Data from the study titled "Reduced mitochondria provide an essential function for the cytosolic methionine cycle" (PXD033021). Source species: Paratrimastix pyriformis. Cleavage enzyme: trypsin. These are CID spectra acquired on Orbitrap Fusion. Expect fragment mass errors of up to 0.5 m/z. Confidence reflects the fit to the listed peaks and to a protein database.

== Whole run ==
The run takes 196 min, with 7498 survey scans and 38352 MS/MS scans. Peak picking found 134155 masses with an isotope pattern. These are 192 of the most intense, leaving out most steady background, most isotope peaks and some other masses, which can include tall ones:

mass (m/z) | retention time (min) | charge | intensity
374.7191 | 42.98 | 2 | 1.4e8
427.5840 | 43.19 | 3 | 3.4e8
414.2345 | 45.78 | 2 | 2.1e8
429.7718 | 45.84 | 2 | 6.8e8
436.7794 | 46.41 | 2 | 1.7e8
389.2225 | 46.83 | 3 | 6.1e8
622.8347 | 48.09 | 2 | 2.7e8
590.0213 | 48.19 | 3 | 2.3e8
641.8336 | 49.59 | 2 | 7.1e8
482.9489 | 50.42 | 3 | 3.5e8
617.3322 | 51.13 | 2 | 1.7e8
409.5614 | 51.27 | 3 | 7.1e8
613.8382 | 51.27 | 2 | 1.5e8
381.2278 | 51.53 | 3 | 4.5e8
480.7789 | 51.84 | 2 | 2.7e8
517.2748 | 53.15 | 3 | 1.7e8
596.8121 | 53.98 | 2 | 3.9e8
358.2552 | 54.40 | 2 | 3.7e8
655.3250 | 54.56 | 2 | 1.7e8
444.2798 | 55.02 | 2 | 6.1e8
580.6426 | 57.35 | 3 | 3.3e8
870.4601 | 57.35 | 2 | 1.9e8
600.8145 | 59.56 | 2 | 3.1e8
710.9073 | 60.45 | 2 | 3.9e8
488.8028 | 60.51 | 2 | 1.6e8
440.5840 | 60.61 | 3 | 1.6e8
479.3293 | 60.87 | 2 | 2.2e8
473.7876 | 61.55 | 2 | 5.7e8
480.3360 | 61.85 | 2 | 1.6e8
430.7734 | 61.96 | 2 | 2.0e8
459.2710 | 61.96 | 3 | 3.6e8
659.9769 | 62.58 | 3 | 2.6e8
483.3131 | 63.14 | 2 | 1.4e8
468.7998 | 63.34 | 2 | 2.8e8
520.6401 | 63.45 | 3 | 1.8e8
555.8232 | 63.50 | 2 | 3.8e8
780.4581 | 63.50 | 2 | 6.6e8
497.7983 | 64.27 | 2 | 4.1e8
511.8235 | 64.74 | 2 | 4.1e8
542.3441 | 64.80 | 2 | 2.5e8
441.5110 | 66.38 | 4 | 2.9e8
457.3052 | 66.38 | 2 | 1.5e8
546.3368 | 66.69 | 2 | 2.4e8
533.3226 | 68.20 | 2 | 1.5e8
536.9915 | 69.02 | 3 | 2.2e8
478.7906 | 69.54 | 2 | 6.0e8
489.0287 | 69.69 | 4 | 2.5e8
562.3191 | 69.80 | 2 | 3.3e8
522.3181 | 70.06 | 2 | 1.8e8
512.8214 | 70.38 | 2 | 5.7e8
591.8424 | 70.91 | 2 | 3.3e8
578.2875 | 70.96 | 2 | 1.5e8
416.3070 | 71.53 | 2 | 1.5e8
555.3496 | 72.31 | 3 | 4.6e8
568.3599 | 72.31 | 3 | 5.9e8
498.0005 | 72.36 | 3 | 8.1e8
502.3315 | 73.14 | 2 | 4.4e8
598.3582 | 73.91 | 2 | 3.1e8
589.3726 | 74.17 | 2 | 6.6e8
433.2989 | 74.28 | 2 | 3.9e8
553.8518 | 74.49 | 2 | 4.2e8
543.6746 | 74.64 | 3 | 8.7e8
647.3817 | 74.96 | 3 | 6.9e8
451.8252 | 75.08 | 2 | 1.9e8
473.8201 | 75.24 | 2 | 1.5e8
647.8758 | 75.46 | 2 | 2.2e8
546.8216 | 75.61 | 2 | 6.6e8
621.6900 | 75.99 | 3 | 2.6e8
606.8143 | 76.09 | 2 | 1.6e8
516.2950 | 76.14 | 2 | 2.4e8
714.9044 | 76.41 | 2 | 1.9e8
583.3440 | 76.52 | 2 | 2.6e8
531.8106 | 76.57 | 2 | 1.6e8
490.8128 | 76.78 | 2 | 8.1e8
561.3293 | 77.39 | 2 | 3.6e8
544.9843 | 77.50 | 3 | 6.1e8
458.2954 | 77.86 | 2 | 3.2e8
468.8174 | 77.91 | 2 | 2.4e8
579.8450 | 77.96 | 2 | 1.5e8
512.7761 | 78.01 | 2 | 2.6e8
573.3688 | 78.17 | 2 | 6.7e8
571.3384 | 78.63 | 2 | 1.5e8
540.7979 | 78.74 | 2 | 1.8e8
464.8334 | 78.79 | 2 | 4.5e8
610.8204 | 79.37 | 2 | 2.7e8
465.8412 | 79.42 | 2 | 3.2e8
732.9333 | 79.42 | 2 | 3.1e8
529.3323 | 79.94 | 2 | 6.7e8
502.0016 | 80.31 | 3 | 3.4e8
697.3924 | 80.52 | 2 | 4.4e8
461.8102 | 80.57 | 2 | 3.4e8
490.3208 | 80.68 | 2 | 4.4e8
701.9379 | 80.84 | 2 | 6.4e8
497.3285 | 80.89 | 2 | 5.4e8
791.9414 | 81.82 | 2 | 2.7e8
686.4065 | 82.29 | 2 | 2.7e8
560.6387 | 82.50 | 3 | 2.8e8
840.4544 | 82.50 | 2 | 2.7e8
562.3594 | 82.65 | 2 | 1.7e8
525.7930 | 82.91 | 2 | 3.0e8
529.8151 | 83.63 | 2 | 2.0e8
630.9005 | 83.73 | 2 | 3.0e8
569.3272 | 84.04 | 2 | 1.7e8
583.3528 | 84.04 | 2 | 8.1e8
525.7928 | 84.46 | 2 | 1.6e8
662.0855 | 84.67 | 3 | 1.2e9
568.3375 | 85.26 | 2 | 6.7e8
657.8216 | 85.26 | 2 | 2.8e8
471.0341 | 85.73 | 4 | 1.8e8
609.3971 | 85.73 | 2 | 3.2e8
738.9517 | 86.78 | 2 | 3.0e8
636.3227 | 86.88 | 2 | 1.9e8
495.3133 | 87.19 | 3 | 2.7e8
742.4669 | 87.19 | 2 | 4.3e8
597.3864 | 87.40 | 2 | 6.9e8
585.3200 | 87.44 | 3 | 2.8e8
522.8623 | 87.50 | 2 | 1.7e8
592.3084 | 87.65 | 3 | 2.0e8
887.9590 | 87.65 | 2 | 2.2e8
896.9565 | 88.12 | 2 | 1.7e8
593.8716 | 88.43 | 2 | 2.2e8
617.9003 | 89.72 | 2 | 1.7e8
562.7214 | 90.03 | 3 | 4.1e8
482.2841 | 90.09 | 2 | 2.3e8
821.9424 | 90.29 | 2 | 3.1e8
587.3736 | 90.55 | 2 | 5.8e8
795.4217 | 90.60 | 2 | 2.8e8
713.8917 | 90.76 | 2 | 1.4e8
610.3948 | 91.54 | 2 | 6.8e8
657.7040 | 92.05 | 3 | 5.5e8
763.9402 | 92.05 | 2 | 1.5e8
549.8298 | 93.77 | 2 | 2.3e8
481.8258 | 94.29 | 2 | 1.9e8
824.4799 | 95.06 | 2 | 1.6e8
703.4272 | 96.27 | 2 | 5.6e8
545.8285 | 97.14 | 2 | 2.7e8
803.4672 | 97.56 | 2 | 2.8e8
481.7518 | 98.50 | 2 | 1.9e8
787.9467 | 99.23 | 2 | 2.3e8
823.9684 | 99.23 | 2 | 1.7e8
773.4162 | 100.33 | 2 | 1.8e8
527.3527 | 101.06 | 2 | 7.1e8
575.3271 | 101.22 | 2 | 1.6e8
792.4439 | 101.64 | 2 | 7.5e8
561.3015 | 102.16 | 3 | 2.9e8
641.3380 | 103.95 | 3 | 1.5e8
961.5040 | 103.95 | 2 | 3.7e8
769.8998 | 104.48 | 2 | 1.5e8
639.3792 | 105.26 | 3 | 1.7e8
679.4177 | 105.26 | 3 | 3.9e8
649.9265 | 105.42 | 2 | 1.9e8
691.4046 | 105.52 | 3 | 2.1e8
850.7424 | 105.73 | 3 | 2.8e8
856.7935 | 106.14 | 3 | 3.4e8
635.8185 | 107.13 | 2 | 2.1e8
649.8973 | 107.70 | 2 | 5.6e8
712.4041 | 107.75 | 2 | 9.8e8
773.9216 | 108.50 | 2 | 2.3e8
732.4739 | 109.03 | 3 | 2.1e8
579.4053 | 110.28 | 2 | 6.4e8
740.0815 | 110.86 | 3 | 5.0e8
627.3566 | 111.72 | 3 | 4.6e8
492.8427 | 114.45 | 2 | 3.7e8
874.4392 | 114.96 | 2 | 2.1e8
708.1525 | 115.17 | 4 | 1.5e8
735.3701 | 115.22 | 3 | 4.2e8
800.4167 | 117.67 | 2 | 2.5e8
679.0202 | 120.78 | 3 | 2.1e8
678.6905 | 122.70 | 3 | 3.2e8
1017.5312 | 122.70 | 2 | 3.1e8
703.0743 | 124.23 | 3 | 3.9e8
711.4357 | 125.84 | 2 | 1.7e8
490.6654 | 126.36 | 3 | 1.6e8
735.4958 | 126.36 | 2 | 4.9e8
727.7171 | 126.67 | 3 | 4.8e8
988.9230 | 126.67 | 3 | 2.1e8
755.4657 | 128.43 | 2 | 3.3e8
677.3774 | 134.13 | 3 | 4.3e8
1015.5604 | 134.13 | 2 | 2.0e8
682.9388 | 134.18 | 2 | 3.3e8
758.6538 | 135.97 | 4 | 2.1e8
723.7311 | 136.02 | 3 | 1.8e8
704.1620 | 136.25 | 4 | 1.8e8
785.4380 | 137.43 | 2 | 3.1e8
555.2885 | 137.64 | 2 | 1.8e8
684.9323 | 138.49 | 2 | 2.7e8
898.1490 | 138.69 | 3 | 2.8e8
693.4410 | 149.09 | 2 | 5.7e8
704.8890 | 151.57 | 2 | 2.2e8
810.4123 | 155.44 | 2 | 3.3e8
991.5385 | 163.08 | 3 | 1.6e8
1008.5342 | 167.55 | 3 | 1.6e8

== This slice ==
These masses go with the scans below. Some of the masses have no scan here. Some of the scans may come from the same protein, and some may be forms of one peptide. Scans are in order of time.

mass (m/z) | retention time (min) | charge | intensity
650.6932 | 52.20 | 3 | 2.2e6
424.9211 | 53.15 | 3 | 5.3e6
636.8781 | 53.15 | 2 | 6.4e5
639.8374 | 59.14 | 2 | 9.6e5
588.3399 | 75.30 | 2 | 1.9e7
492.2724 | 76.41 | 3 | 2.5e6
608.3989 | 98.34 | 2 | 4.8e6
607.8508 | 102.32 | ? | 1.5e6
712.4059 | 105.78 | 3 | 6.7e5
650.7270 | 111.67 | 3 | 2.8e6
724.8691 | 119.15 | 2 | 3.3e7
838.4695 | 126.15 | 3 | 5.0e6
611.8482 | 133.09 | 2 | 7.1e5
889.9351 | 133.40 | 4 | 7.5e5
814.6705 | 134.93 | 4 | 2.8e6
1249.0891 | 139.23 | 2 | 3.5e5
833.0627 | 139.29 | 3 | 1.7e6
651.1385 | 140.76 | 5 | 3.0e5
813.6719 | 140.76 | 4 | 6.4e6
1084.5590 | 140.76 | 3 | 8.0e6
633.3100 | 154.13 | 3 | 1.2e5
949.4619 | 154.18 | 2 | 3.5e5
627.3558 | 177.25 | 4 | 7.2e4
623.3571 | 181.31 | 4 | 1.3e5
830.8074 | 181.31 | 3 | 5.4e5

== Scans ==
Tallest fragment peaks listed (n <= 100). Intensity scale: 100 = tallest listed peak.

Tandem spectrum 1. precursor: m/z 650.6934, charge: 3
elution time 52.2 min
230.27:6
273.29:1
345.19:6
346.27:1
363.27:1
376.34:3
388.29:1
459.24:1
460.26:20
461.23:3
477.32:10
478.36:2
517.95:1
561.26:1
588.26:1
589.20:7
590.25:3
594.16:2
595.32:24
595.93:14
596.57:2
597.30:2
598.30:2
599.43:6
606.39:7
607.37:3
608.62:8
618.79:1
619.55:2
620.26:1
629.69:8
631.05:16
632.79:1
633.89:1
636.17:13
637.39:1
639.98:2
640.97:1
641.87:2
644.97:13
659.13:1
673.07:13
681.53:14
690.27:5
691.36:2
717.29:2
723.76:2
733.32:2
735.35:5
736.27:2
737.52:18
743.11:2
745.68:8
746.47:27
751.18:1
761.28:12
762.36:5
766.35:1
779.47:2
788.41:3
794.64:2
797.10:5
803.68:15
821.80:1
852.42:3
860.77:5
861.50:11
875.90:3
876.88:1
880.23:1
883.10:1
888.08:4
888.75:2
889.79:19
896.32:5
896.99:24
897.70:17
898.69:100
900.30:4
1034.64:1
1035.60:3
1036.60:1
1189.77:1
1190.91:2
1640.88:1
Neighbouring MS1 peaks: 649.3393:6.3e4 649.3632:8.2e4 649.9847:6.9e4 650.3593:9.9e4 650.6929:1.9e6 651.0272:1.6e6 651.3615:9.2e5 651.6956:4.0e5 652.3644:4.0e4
Best candidate: (+229.16)-DDETAPK(+229.16)EETK(+229.16) (99%)
Peak labels:
b1+: 345.19
y1+: 376.34
b2+: 460.26
b2+ isotope: 461.23
y2+: 477.32
y2+ isotope: 478.36
b3+: 589.20
b3+ isotope: 590.25
y6++: 595.32
b7-H2O++: 599.43
y3+: 606.39
y3+ isotope: 607.37
b7++: 608.62
y7++: 631.05
prec-H2O+++: 644.97
b8++: 673.07
y8++: 681.53
b4+: 690.27
b4+ isotope: 691.36
y4+: 735.35
y4+ isotope: 736.27
b9++: 737.52
y9++: 745.68
b5+: 761.28
b5+ isotope: 762.36
y10++: 803.68

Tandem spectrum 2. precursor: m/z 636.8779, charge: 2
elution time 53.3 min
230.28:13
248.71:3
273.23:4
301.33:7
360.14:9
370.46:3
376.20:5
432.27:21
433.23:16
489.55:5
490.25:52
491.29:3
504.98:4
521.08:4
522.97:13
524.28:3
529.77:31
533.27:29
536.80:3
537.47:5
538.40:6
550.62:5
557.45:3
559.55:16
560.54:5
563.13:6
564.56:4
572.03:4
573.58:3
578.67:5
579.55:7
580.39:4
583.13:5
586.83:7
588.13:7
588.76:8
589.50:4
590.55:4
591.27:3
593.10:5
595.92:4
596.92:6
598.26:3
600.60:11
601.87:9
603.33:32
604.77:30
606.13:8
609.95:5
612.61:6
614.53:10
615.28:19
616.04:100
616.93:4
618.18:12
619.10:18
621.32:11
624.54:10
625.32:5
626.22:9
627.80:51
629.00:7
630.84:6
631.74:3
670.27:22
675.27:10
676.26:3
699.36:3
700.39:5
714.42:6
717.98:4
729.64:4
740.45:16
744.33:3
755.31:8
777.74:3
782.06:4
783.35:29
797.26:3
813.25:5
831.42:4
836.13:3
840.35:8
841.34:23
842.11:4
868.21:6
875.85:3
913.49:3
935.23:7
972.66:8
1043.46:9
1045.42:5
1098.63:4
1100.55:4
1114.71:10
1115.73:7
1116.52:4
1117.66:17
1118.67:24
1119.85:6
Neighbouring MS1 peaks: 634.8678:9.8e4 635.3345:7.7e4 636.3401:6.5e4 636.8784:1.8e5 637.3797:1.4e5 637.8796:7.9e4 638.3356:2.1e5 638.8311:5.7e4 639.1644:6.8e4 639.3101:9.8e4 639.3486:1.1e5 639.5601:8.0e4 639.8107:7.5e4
Best candidate: (+229.16)-AMTHLGGK(+229.16) (99%)
Peak labels:
a1+: 273.23
y1+: 376.20
b2+: 432.27
y2+: 433.23
y3+: 490.25
y3+ isotope: 491.29
b3+: 533.27
y4+: 603.33
prec-H2O++: 627.80
b4+: 670.27
y5+: 740.45
b5+: 783.35
b6+: 840.35
y6+: 841.34

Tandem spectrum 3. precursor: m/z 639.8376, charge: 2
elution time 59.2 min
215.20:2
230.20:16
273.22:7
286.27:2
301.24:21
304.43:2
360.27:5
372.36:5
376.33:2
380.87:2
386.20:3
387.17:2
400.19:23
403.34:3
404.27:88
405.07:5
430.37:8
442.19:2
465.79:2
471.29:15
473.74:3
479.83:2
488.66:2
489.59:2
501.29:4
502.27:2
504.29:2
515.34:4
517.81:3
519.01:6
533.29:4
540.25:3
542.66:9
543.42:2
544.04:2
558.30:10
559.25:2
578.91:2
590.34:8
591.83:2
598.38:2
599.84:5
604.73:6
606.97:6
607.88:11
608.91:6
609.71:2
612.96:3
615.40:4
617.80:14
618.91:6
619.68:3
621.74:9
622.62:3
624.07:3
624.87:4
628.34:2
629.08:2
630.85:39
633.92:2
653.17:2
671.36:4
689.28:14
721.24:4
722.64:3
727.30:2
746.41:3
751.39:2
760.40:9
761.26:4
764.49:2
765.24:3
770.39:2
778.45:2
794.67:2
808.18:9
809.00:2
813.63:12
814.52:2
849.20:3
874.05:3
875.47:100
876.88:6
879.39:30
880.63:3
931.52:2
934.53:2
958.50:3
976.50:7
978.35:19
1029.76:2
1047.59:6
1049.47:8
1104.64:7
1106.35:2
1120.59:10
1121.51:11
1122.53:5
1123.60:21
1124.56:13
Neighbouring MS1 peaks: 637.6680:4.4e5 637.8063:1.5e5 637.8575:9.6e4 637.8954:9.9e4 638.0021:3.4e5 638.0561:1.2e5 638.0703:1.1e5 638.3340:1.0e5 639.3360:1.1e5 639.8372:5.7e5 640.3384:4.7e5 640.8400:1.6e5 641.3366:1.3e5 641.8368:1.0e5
Best candidate: (+229.16)-AVASMADTAGR (99%)
Peak labels:
a1+: 273.22
b1+: 301.24
a2+: 372.36
y4-H2O+: 386.20
b2+: 400.19
y4+: 404.27
b3+: 471.29
y5-H2O+: 501.29
b4-H2O+: 540.25
b4+: 558.30
b4+ isotope: 559.25
y6+: 590.34
prec-H2O++: 630.85
b5-H2O+: 671.36
b5+: 689.28
y7+: 721.24
b6+: 760.40
b6+ isotope: 761.26
y8+: 808.18
y8+ isotope: 809.00
b7+: 875.47
y9+: 879.39
b8-H2O+: 958.50
b8+: 976.50
y10+: 978.35
b9+: 1047.59
b10+: 1104.64

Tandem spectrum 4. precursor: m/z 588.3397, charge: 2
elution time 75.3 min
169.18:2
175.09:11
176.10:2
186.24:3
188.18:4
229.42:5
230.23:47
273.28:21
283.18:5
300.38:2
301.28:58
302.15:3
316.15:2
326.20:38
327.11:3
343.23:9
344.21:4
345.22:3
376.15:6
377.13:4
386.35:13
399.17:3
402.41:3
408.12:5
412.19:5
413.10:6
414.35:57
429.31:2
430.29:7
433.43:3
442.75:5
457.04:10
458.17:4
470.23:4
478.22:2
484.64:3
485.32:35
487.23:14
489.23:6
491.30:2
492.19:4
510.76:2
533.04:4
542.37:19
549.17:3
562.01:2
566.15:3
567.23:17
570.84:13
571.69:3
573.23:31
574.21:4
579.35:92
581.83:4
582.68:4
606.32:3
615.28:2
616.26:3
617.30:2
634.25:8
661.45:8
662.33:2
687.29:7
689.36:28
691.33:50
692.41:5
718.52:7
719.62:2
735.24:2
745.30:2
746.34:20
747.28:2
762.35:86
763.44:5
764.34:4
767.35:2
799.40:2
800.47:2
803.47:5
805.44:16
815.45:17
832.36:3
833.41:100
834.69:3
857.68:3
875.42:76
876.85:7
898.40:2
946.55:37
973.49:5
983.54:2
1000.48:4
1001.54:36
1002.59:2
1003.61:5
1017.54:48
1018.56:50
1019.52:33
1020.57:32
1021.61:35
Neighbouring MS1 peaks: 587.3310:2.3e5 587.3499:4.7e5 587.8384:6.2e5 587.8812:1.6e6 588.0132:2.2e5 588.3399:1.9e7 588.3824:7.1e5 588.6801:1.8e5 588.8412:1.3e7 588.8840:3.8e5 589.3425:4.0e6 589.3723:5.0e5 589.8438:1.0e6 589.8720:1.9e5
Best candidate: (+229.16)-AIAGFGSPAR (99%)
Peak labels:
y1+: 175.09
a1+: 273.28
b1+: 301.28
y3-NH3+: 326.20
y3+: 343.23
a2+: 386.35
y4-H2O+: 412.19
b2+: 414.35
y4+: 430.29
y5-NH3+: 470.23
b3+: 485.32
y5+: 487.23
b4+: 542.37
prec-H2O++: 579.35
y6-H2O+: 616.26
y6+: 634.25
b5+: 689.36
y7+: 691.33
y7+ isotope: 692.41
y8-NH3+: 745.30
b6+: 746.34
b6+ isotope: 747.28
y8+: 762.35
y8+ isotope: 763.44
a7+: 805.44
b7-H2O+: 815.45
b7+: 833.41
y9+: 875.42
b9-H2O+: 983.54
b9+: 1001.54
b9+ isotope: 1002.59

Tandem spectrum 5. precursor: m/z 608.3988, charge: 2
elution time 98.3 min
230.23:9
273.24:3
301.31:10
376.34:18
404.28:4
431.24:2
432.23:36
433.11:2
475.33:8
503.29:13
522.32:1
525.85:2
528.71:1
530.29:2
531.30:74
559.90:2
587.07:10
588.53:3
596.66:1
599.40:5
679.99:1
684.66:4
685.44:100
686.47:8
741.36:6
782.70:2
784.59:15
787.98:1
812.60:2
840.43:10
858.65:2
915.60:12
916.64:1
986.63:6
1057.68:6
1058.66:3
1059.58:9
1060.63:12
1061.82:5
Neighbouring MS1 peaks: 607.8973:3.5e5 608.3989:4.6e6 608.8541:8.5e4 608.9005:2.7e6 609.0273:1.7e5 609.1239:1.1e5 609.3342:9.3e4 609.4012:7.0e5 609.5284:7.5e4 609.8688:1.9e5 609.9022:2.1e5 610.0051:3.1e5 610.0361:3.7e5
Best candidate: (+229.16)-AMVPLVK(+229.16) (99%)
Peak labels:
a1+: 273.24
b1+: 301.31
y1+: 376.34
a2+: 404.28
b2+: 432.23
b2+ isotope: 433.11
y2+: 475.33
a3+: 503.29
b3+: 531.30
y3+: 588.53
prec-H2O++: 599.40
y4+: 685.44
y4+ isotope: 686.47
b5+: 741.36
y5+: 784.59
b6+: 840.43
y6+: 915.60
y6+ isotope: 916.64

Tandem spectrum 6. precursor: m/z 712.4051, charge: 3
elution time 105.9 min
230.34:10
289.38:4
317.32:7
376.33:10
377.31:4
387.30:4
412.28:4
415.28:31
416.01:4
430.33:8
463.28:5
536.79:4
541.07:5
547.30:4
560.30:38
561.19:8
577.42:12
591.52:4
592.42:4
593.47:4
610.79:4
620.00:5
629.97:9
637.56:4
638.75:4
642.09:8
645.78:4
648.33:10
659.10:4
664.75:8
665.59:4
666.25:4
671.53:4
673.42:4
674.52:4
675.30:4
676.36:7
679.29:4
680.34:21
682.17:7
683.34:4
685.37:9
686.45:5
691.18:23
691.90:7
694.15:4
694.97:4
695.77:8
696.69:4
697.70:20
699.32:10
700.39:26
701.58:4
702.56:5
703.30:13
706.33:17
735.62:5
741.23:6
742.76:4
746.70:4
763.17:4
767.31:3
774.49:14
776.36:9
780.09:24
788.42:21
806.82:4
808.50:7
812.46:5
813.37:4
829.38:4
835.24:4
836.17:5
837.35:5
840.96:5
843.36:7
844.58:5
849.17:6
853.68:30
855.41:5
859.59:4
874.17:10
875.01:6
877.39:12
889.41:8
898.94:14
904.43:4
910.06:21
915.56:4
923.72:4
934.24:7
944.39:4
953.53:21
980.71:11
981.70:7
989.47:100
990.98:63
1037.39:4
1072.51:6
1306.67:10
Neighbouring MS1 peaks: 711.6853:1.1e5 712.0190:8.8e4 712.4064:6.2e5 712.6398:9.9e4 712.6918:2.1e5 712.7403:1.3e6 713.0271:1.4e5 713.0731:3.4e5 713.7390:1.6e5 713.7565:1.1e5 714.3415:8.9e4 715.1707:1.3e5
Best candidate: (+229.16)-SIFAQTWGGELRPSK(+229.16) (99%)
Peak labels:
b1+: 317.32
y1+: 376.33
b2-H2O+: 412.28
y5++: 415.28
b2+: 430.33
y2+: 463.28
y8++: 536.79
y3+: 560.30
y3+ isotope: 561.19
b3+: 577.42
y9++: 629.97
b4+: 648.33
y10++: 680.34
y4-NH3+: 699.32
b5+: 776.36
b12++: 788.42
y13++: 853.68
b6+: 877.39
y14++: 910.06
y8+: 1072.51
b10+: 1306.67

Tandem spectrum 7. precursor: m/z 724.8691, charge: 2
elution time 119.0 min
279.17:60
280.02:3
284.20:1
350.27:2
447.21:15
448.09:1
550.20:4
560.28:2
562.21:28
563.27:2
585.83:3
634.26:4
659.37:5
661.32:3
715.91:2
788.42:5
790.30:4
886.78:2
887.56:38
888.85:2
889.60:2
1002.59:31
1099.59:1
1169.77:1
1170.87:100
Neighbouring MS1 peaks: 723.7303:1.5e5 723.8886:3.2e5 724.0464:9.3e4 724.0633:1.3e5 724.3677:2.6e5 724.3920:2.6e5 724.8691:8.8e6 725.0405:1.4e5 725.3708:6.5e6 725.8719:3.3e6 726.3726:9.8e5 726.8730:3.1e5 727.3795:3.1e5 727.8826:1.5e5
Best candidate: (+229.16)-GC(+57.02)IVEVDPAPY (99%)
Peak labels:
y2+: 279.17
y3+: 350.27
y4+ or b2+: 447.21
b3+: 560.28
y5+: 562.21
y5+ isotope: 563.27
b4+: 659.37
y6+: 661.32
prec-H2O++: 715.91
b5+: 788.42
y7+: 790.30
b6+: 887.56
y9+: 1002.59
b8+: 1099.59

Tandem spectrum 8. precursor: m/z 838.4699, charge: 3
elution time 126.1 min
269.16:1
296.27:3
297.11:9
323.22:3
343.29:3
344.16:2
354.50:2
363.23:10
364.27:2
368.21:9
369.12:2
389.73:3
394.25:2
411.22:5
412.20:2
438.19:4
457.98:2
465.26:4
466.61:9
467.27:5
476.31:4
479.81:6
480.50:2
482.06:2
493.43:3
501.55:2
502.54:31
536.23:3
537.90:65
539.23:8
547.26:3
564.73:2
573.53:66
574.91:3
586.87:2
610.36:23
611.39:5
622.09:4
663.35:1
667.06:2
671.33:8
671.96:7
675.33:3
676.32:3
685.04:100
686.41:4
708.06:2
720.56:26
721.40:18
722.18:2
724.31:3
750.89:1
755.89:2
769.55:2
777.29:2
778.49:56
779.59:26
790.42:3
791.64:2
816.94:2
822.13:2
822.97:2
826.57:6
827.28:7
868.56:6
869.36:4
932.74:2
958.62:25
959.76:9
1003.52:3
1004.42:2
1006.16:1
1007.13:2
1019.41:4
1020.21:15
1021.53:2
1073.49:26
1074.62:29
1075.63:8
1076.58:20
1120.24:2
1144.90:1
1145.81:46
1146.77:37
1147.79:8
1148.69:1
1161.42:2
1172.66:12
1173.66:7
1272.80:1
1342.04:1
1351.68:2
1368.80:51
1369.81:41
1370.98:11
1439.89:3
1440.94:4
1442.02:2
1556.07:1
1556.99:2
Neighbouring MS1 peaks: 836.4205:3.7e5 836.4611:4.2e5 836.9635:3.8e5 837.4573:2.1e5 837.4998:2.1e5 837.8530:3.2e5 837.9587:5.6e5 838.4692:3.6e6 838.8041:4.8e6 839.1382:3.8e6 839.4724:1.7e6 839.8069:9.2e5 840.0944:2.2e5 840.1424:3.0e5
Best candidate: (+229.16)-LPVAPAPGAAAPVVDPADQALSTR (99%)
Peak labels:
b1+: 343.29
y3+: 363.23
y3+ isotope: 364.27
y4+: 476.31
y9++: 479.81
b9++: 502.54
b3+: 539.23
y5+: 547.26
b11++: 573.53
y11++: 586.87
b4+: 610.36
b4+ isotope: 611.39
b12++: 622.09
b13++: 671.33
y6+: 675.33
y13++: 685.04
y14++: 720.56
y15++: 755.89
b15-H2O++: 769.55
b6+ or b15++: 778.49
y7+: 790.42
b16++: 827.28
y18++: 868.56
y9+: 958.62
y9+ isotope: 959.76
b9+: 1003.52
b9+ isotope: 1004.42
y10+: 1073.49
b10+: 1074.62
b10+ isotope: 1075.63
b21++: 1076.58
b11+: 1145.81
b11+ isotope: 1146.77
y11+: 1172.66
y11+ isotope: 1173.66
y13+: 1368.80
y13+ isotope: 1369.81
y14+: 1439.89
b14+: 1440.94
b14+ isotope: 1442.02

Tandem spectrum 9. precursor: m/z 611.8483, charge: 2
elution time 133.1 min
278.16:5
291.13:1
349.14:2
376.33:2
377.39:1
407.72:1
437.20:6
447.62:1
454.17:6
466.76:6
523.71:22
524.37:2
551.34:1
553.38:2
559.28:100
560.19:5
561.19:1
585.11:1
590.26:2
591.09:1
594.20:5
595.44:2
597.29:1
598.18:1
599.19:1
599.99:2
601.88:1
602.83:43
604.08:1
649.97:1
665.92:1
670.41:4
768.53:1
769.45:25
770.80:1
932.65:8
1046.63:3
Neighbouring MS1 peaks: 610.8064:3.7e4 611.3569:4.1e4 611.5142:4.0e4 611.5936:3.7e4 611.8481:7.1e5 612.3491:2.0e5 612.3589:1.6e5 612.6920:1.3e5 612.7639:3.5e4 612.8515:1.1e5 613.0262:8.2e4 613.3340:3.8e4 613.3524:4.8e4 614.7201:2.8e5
Best candidate: (+229.16)-IIDVVYNAS (99%)
Peak labels:
y3+: 291.13
y4-NH3+: 437.20
y4+: 454.17
b3-H2O+: 553.38
prec-H2O++: 602.83
b4+: 670.41
b5+: 769.45
b6+: 932.65
b7+: 1046.63

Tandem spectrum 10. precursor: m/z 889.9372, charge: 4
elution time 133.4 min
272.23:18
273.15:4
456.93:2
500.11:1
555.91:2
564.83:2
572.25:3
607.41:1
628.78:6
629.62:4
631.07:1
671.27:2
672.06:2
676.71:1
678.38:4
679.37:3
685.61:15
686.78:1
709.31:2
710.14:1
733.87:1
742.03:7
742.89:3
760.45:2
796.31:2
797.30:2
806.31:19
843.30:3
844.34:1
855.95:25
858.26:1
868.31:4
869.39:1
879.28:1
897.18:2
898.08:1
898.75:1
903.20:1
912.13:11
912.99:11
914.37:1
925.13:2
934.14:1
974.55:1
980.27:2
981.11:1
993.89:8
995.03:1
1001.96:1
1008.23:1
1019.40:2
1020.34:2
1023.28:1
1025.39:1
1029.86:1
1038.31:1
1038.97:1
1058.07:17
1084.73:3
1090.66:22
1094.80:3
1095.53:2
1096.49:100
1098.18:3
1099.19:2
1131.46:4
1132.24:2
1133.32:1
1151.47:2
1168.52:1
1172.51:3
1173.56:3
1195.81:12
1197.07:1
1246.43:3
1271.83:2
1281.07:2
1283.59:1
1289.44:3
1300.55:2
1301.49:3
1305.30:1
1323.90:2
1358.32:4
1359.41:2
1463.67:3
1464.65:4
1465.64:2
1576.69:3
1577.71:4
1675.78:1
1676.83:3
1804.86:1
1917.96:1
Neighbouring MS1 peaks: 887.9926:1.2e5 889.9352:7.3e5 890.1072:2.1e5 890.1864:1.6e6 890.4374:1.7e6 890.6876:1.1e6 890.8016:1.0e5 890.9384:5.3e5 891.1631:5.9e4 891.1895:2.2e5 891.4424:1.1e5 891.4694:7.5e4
Best candidate: (+229.16)-ETFAPHSQEILQVLYQFQTSHPEDDDPR (99%)
Peak labels:
y2+: 272.23
b9++: 628.78
b4+: 678.38
b10++: 685.61
b11++: 742.03
b12++: 806.31
y7+: 843.30
y7+ isotope: 844.34
b13++: 855.95
y14++: 868.31
b14++: 912.13
b15++: 993.89
y18++: 1094.80
b17++: 1131.46
b20++: 1289.44
b11-H2O+: 1464.65
b11-H2O+ isotope: 1465.64
b25-H2O++: 1576.69

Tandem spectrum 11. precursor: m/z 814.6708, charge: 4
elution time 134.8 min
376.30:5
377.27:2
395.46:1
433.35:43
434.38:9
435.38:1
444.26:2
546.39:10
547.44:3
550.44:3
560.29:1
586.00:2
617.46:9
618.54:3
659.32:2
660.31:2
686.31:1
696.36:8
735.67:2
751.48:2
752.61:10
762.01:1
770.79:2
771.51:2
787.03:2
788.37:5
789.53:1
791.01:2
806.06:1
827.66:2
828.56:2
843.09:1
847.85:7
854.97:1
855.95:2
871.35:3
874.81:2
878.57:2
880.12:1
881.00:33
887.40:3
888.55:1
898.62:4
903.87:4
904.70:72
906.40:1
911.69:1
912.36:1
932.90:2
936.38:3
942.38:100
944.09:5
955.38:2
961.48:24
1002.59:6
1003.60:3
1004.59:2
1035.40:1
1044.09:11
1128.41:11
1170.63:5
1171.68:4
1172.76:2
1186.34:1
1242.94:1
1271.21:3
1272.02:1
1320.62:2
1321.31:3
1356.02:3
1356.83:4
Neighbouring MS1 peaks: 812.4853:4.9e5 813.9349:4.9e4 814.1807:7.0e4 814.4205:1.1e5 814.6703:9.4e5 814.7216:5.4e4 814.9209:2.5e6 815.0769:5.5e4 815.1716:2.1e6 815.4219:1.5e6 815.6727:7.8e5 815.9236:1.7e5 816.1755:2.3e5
Best candidate: (+229.16)-GC(+57.02)IVEVDPAPYAAW(+3.99)YEQHYGVALGK(+229.16) (35%)
Peak labels:
y1+: 376.30
y1+ isotope: 377.27
y2+: 433.35
y2+ isotope: 434.38
y3+: 546.39
y3+ isotope: 547.44
y4+: 617.46
y4+ isotope: 618.54
y16+++: 696.36
b13++: 787.03
b5+: 788.37
b5+ isotope: 789.53
b6+: 887.40
b6+ isotope: 888.55
y14-H2O++: 904.70
b7+: 1002.59
b7+ isotope: 1003.60
b9+: 1170.63
b9+ isotope: 1171.68
b21++: 1320.62

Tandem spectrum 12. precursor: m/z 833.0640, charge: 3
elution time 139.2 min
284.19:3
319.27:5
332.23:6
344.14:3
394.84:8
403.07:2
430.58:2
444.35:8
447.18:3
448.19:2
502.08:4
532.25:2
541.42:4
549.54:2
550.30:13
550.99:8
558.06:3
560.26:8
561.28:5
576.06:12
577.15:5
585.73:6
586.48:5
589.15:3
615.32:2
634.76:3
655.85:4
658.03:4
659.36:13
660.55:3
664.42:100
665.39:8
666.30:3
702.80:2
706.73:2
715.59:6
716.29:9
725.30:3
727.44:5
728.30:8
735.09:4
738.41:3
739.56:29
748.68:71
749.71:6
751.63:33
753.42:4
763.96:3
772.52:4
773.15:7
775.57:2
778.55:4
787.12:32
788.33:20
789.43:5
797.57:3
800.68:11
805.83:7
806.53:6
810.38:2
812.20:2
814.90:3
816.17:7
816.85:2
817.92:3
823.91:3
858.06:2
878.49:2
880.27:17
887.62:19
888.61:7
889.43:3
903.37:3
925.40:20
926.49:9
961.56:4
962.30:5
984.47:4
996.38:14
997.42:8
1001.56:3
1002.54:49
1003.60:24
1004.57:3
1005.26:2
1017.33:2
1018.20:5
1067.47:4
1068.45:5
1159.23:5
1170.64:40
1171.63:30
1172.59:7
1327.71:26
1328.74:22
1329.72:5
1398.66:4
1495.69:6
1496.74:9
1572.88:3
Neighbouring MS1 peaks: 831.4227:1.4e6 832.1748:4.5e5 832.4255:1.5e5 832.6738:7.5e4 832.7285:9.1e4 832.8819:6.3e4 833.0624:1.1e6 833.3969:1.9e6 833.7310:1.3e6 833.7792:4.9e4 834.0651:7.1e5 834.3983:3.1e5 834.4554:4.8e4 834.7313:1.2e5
Relative to scan 7, this peptide measures about 1048.45 Da heavier. Shared peaks include that scan's b3+, b4+ and b6+. Moved by the same mass: that scan's y2+ to 1327.71 (y10+ here), y3+ to 1398.66 (y11+ here).
Best candidate: (+229.16)-GC(+57.02)IVEVDPAPYAAWYEQHY (99%)
Peak labels:
y2+: 319.27
b5++: 394.84
b6++: 444.35
a3+: 532.25
b8++: 550.30
b3+: 560.26
y4+: 576.06
y4+ isotope: 577.15
b4+: 659.36
b4+ isotope: 660.55
y10++: 664.42
b11++: 716.29
y5+ or y12-H2O++: 739.56
y12++: 748.68
b12++: 751.63
b13++: 787.12
y13++: 805.83
b14++: 880.27
b6+: 887.62
b6+ isotope: 888.61
y6+: 925.40
y6+ isotope: 926.49
y7+: 996.38
y7+ isotope: 997.42
b7+: 1002.54
b7+ isotope: 1003.60
y8+: 1067.47
b9+: 1170.64
b9+ isotope: 1171.63
y10+: 1327.71
y10+ isotope: 1328.74
y11+: 1398.66
y12+: 1495.69
b13+: 1572.88

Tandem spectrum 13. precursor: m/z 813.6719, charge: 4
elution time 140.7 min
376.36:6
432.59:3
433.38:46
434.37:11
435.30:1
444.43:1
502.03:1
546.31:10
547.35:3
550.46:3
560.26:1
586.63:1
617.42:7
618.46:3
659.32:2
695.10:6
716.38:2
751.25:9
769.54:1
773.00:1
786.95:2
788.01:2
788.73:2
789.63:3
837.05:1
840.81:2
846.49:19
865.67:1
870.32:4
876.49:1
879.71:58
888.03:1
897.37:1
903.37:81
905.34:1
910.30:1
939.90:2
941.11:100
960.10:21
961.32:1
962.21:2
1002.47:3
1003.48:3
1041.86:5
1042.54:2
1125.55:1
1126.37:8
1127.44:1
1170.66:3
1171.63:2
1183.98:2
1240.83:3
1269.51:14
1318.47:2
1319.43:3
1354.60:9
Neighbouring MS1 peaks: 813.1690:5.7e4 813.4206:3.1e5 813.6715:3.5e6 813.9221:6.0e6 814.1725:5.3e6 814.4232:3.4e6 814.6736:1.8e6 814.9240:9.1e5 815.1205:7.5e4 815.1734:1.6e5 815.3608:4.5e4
Relative to scan 12, this peptide measures about 754.49 Da heavier. Shared peaks include that scan's b4+, b7+, b9+ and b13++. Shifted by that mass, divided by the ion's charge: scan 12's y10++ to 1041.86 (y16++ here).
Best candidate: (+229.16)-GC(+57.02)IVEVDPAPYAAWYEQHYGVALGK(+229.16) (99%)
Peak labels:
y1+: 376.36
y2+: 433.38
y2+ isotope: 434.37
y3+: 546.31
y3+ isotope: 547.35
y4+: 617.42
y4+ isotope: 618.46
b4+: 659.32
b13++: 786.95
b14++: 879.71
b7+: 1002.47
y16++: 1041.86
b9+: 1170.66
b9+ isotope: 1171.63
b21++: 1318.47

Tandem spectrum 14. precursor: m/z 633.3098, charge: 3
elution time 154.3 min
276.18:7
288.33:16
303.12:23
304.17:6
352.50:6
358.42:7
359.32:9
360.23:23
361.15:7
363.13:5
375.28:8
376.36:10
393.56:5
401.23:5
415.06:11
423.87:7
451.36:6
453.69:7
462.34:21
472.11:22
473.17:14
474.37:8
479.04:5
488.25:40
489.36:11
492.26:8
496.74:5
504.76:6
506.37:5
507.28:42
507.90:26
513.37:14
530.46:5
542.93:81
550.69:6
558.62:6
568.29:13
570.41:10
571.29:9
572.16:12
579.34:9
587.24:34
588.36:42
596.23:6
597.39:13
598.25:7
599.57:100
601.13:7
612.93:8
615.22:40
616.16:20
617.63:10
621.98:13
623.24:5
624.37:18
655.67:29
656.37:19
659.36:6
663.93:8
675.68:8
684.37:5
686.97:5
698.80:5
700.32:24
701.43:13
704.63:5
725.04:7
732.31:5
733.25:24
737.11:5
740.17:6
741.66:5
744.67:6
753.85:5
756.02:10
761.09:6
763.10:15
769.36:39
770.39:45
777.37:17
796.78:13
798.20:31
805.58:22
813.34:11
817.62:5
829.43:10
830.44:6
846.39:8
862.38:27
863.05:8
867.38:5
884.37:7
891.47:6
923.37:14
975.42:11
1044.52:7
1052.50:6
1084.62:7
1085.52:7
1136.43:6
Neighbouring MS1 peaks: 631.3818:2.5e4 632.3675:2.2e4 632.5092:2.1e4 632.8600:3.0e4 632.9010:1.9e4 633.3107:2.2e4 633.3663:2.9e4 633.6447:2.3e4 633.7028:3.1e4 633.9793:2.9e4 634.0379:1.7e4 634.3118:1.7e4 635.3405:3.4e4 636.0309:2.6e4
Best candidate: (+229.16)-WMADLEC(+57.02)FQEALR (99%)
Peak labels:
y2+: 288.33
y3+: 359.32
y7++: 462.34
y4+: 488.25
y4+ isotope: 489.36
b7++: 568.29
b4+: 733.25
b10++: 770.39
b11-H2O++: 796.78
b5+: 846.39
b12++: 862.38
y7+: 923.37
b6+: 975.42
y8+: 1052.50

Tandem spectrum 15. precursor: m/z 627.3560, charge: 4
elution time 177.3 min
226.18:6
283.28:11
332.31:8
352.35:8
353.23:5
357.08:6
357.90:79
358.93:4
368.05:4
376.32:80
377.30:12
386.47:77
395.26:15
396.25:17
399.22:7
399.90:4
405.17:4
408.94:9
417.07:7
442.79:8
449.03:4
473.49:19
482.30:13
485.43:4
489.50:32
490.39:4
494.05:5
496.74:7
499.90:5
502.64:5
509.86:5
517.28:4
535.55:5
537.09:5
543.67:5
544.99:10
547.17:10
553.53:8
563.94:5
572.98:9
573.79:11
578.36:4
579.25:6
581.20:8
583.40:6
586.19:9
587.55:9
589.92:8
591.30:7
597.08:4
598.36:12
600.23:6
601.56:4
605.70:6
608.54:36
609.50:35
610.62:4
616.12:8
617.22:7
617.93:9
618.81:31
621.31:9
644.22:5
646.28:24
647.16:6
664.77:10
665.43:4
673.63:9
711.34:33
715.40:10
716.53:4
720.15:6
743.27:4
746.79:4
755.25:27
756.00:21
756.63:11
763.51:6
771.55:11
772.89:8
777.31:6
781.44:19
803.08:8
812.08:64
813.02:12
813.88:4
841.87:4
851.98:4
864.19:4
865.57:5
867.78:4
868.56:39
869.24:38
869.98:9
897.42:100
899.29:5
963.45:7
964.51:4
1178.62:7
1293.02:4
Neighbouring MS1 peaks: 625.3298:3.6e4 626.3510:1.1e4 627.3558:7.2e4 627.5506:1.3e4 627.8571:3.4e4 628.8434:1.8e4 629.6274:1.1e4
Best candidate: (+229.16)-EGALDTFSQIAM(+15.99)LLGPQLK(+229.16) (99%)
Peak labels:
y4++: 357.90
y1+: 376.32
y1+ isotope: 377.30
y5++: 386.47
b6++: 408.94
y6++: 442.79
b7++: 482.30
y2+: 489.50
y2+ isotope: 490.39
y8++: 572.98
b9++: 589.92
y9++: 608.54
b10++: 646.28
y10++: 664.77
b5+: 715.40
b5+ isotope: 716.53
b12++: 755.25
y5+: 771.55
b13++: 812.08
b14++: 868.56
b15++: 897.42
b7+: 963.45
b7+ isotope: 964.51
b9+: 1178.62

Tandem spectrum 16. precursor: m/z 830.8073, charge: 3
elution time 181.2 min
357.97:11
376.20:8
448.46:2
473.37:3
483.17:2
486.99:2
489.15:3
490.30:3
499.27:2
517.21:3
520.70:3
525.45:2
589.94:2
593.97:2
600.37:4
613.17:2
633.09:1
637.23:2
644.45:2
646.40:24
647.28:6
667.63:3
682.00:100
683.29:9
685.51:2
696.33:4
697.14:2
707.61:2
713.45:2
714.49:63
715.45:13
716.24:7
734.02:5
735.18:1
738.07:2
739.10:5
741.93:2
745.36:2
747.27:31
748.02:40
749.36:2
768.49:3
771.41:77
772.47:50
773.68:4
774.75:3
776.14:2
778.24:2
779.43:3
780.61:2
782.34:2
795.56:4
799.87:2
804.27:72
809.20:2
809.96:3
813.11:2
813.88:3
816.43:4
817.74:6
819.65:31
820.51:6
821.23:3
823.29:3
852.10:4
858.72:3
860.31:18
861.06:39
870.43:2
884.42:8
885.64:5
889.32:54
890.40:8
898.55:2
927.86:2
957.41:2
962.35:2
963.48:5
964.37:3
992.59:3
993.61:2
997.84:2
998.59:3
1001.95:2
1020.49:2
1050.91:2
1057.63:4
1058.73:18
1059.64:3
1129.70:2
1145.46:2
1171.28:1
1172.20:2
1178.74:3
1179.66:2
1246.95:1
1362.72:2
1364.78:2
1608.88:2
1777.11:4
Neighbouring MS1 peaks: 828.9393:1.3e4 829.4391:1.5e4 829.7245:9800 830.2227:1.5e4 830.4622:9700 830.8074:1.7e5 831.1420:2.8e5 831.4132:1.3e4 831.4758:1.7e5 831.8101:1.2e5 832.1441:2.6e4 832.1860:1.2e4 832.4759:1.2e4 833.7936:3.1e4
Against scan 15, the neutral mass is about 15.99 Da lighter. Shared peaks include that scan's b7+, b10++, y1+, y2+ and y5+. Moved by the same mass, divided by the ion's charge: that scan's b12++ to 747.27, b13++ to 804.27, b14++ to 860.31, b15++ to 889.32.
Best candidate: (+229.16)-EGALDTFSQIAMLLGPQLK(+229.16) (99%)
Peak labels:
y1+: 376.20
y2+: 489.15
b10++: 646.40
b11++: 682.00
y4-H2O+: 696.33
y4+: 714.49
b12++: 747.27
y5+: 771.41
y5+ isotope: 772.47
b13++: 804.27
b6+: 816.43
b14++: 860.31
y6+: 884.42
b15++: 889.32
b7+: 963.48
b7+ isotope: 964.37
b17-H2O++: 992.59
b11+: 1362.72

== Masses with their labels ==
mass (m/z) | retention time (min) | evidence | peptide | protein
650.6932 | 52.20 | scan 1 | (+229.16)-DDETAPK(+229.16)EETK(+229.16) | 40S ribosomal protein S8 (A0ABQ8UH82)
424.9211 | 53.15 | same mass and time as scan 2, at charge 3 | (+229.16)-AMTHLGGK(+229.16) | 40S ribosomal protein S8 (A0ABQ8UH82)
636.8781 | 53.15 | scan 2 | (+229.16)-AMTHLGGK(+229.16) | 40S ribosomal protein S8 (A0ABQ8UH82)
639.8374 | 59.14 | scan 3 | (+229.16)-AVASMADTAGR | Ran-binding protein 6 (A0ABQ8UEQ8)
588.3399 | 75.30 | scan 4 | (+229.16)-AIAGFGSPAR | Alpha amylase (A0ABQ8UMR9)
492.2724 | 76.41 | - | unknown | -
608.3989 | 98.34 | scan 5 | (+229.16)-AMVPLVK(+229.16) | Ran-binding protein 6 (A0ABQ8UEQ8)
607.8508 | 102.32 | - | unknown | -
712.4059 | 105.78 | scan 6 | (+229.16)-SIFAQTWGGELRPSK(+229.16) | Alpha amylase (A0ABQ8UMR9)
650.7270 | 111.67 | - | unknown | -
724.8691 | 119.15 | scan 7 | (+229.16)-GC(+57.02)IVEVDPAPY | 40S ribosomal protein S8 (A0ABQ8UH82)
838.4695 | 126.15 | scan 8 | (+229.16)-LPVAPAPGAAAPVVDPADQALSTR | Ran-binding protein 6 (A0ABQ8UEQ8)
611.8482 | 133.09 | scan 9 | (+229.16)-IIDVVYNAS | 40S ribosomal protein S8 (A0ABQ8UH82)
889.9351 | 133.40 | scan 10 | (+229.16)-ETFAPHSQEILQVLYQFQTSHPEDDDPR | Ran-binding protein 6 (A0ABQ8UEQ8)
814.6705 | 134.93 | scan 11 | (+229.16)-GC(+57.02)IVEVDPAPYAAW(+3.99)YEQHYGVALGK(+229.16) (only a guess) | 40S ribosomal protein S8 (A0ABQ8UH82), if the peptide is right
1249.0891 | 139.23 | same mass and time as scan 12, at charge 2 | (+229.16)-GC(+57.02)IVEVDPAPYAAWYEQHY | 40S ribosomal protein S8 (A0ABQ8UH82)
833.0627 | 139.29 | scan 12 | (+229.16)-GC(+57.02)IVEVDPAPYAAWYEQHY | 40S ribosomal protein S8 (A0ABQ8UH82)
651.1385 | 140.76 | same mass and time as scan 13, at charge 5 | (+229.16)-GC(+57.02)IVEVDPAPYAAWYEQHYGVALGK(+229.16) | 40S ribosomal protein S8 (A0ABQ8UH82)
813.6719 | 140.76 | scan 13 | (+229.16)-GC(+57.02)IVEVDPAPYAAWYEQHYGVALGK(+229.16) | 40S ribosomal protein S8 (A0ABQ8UH82)
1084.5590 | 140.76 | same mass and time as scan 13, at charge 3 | (+229.16)-GC(+57.02)IVEVDPAPYAAWYEQHYGVALGK(+229.16) | 40S ribosomal protein S8 (A0ABQ8UH82)
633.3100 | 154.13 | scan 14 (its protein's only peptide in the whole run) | (+229.16)-WMADLEC(+57.02)FQEALR | GPN-loop GTPase 1 (A0ABQ8UQP3) (rests on one peptide)
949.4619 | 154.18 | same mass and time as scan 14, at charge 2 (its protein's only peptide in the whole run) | (+229.16)-WMADLEC(+57.02)FQEALR | GPN-loop GTPase 1 (A0ABQ8UQP3) (rests on one peptide)
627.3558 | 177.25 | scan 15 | (+229.16)-EGALDTFSQIAM(+15.99)LLGPQLK(+229.16) | Ran-binding protein 6 (A0ABQ8UEQ8)
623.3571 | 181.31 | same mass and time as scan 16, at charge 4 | (+229.16)-EGALDTFSQIAMLLGPQLK(+229.16) | Ran-binding protein 6 (A0ABQ8UEQ8)
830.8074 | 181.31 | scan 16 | (+229.16)-EGALDTFSQIAMLLGPQLK(+229.16) | Ran-binding protein 6 (A0ABQ8UEQ8)

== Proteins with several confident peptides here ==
- Scans 1, 2, 7, 9, 12 and 13: 6 peptides of 40S ribosomal protein S8 (PAPYR_8712, A0ABQ8UH82). These scans cover residues 34-41, 78-86, 99-123 and 127-137 of its 214 residues. Scan 11 may belong here too.
- Scans 3, 5, 8, 10, 15 and 16: 5 peptides of Ran-binding protein 6 (PAPYR_8082, A0ABQ8UEQ8). These scans cover residues 214-232, 621-631, 679-706, 810-816 and 1142-1165 of its 1201 residues.
- Scans 4 and 6: 2 peptides of Alpha amylase (PAPYR_4149, A0ABQ8UMR9). These scans cover residues 239-253 and 341-350 of its 507 residues.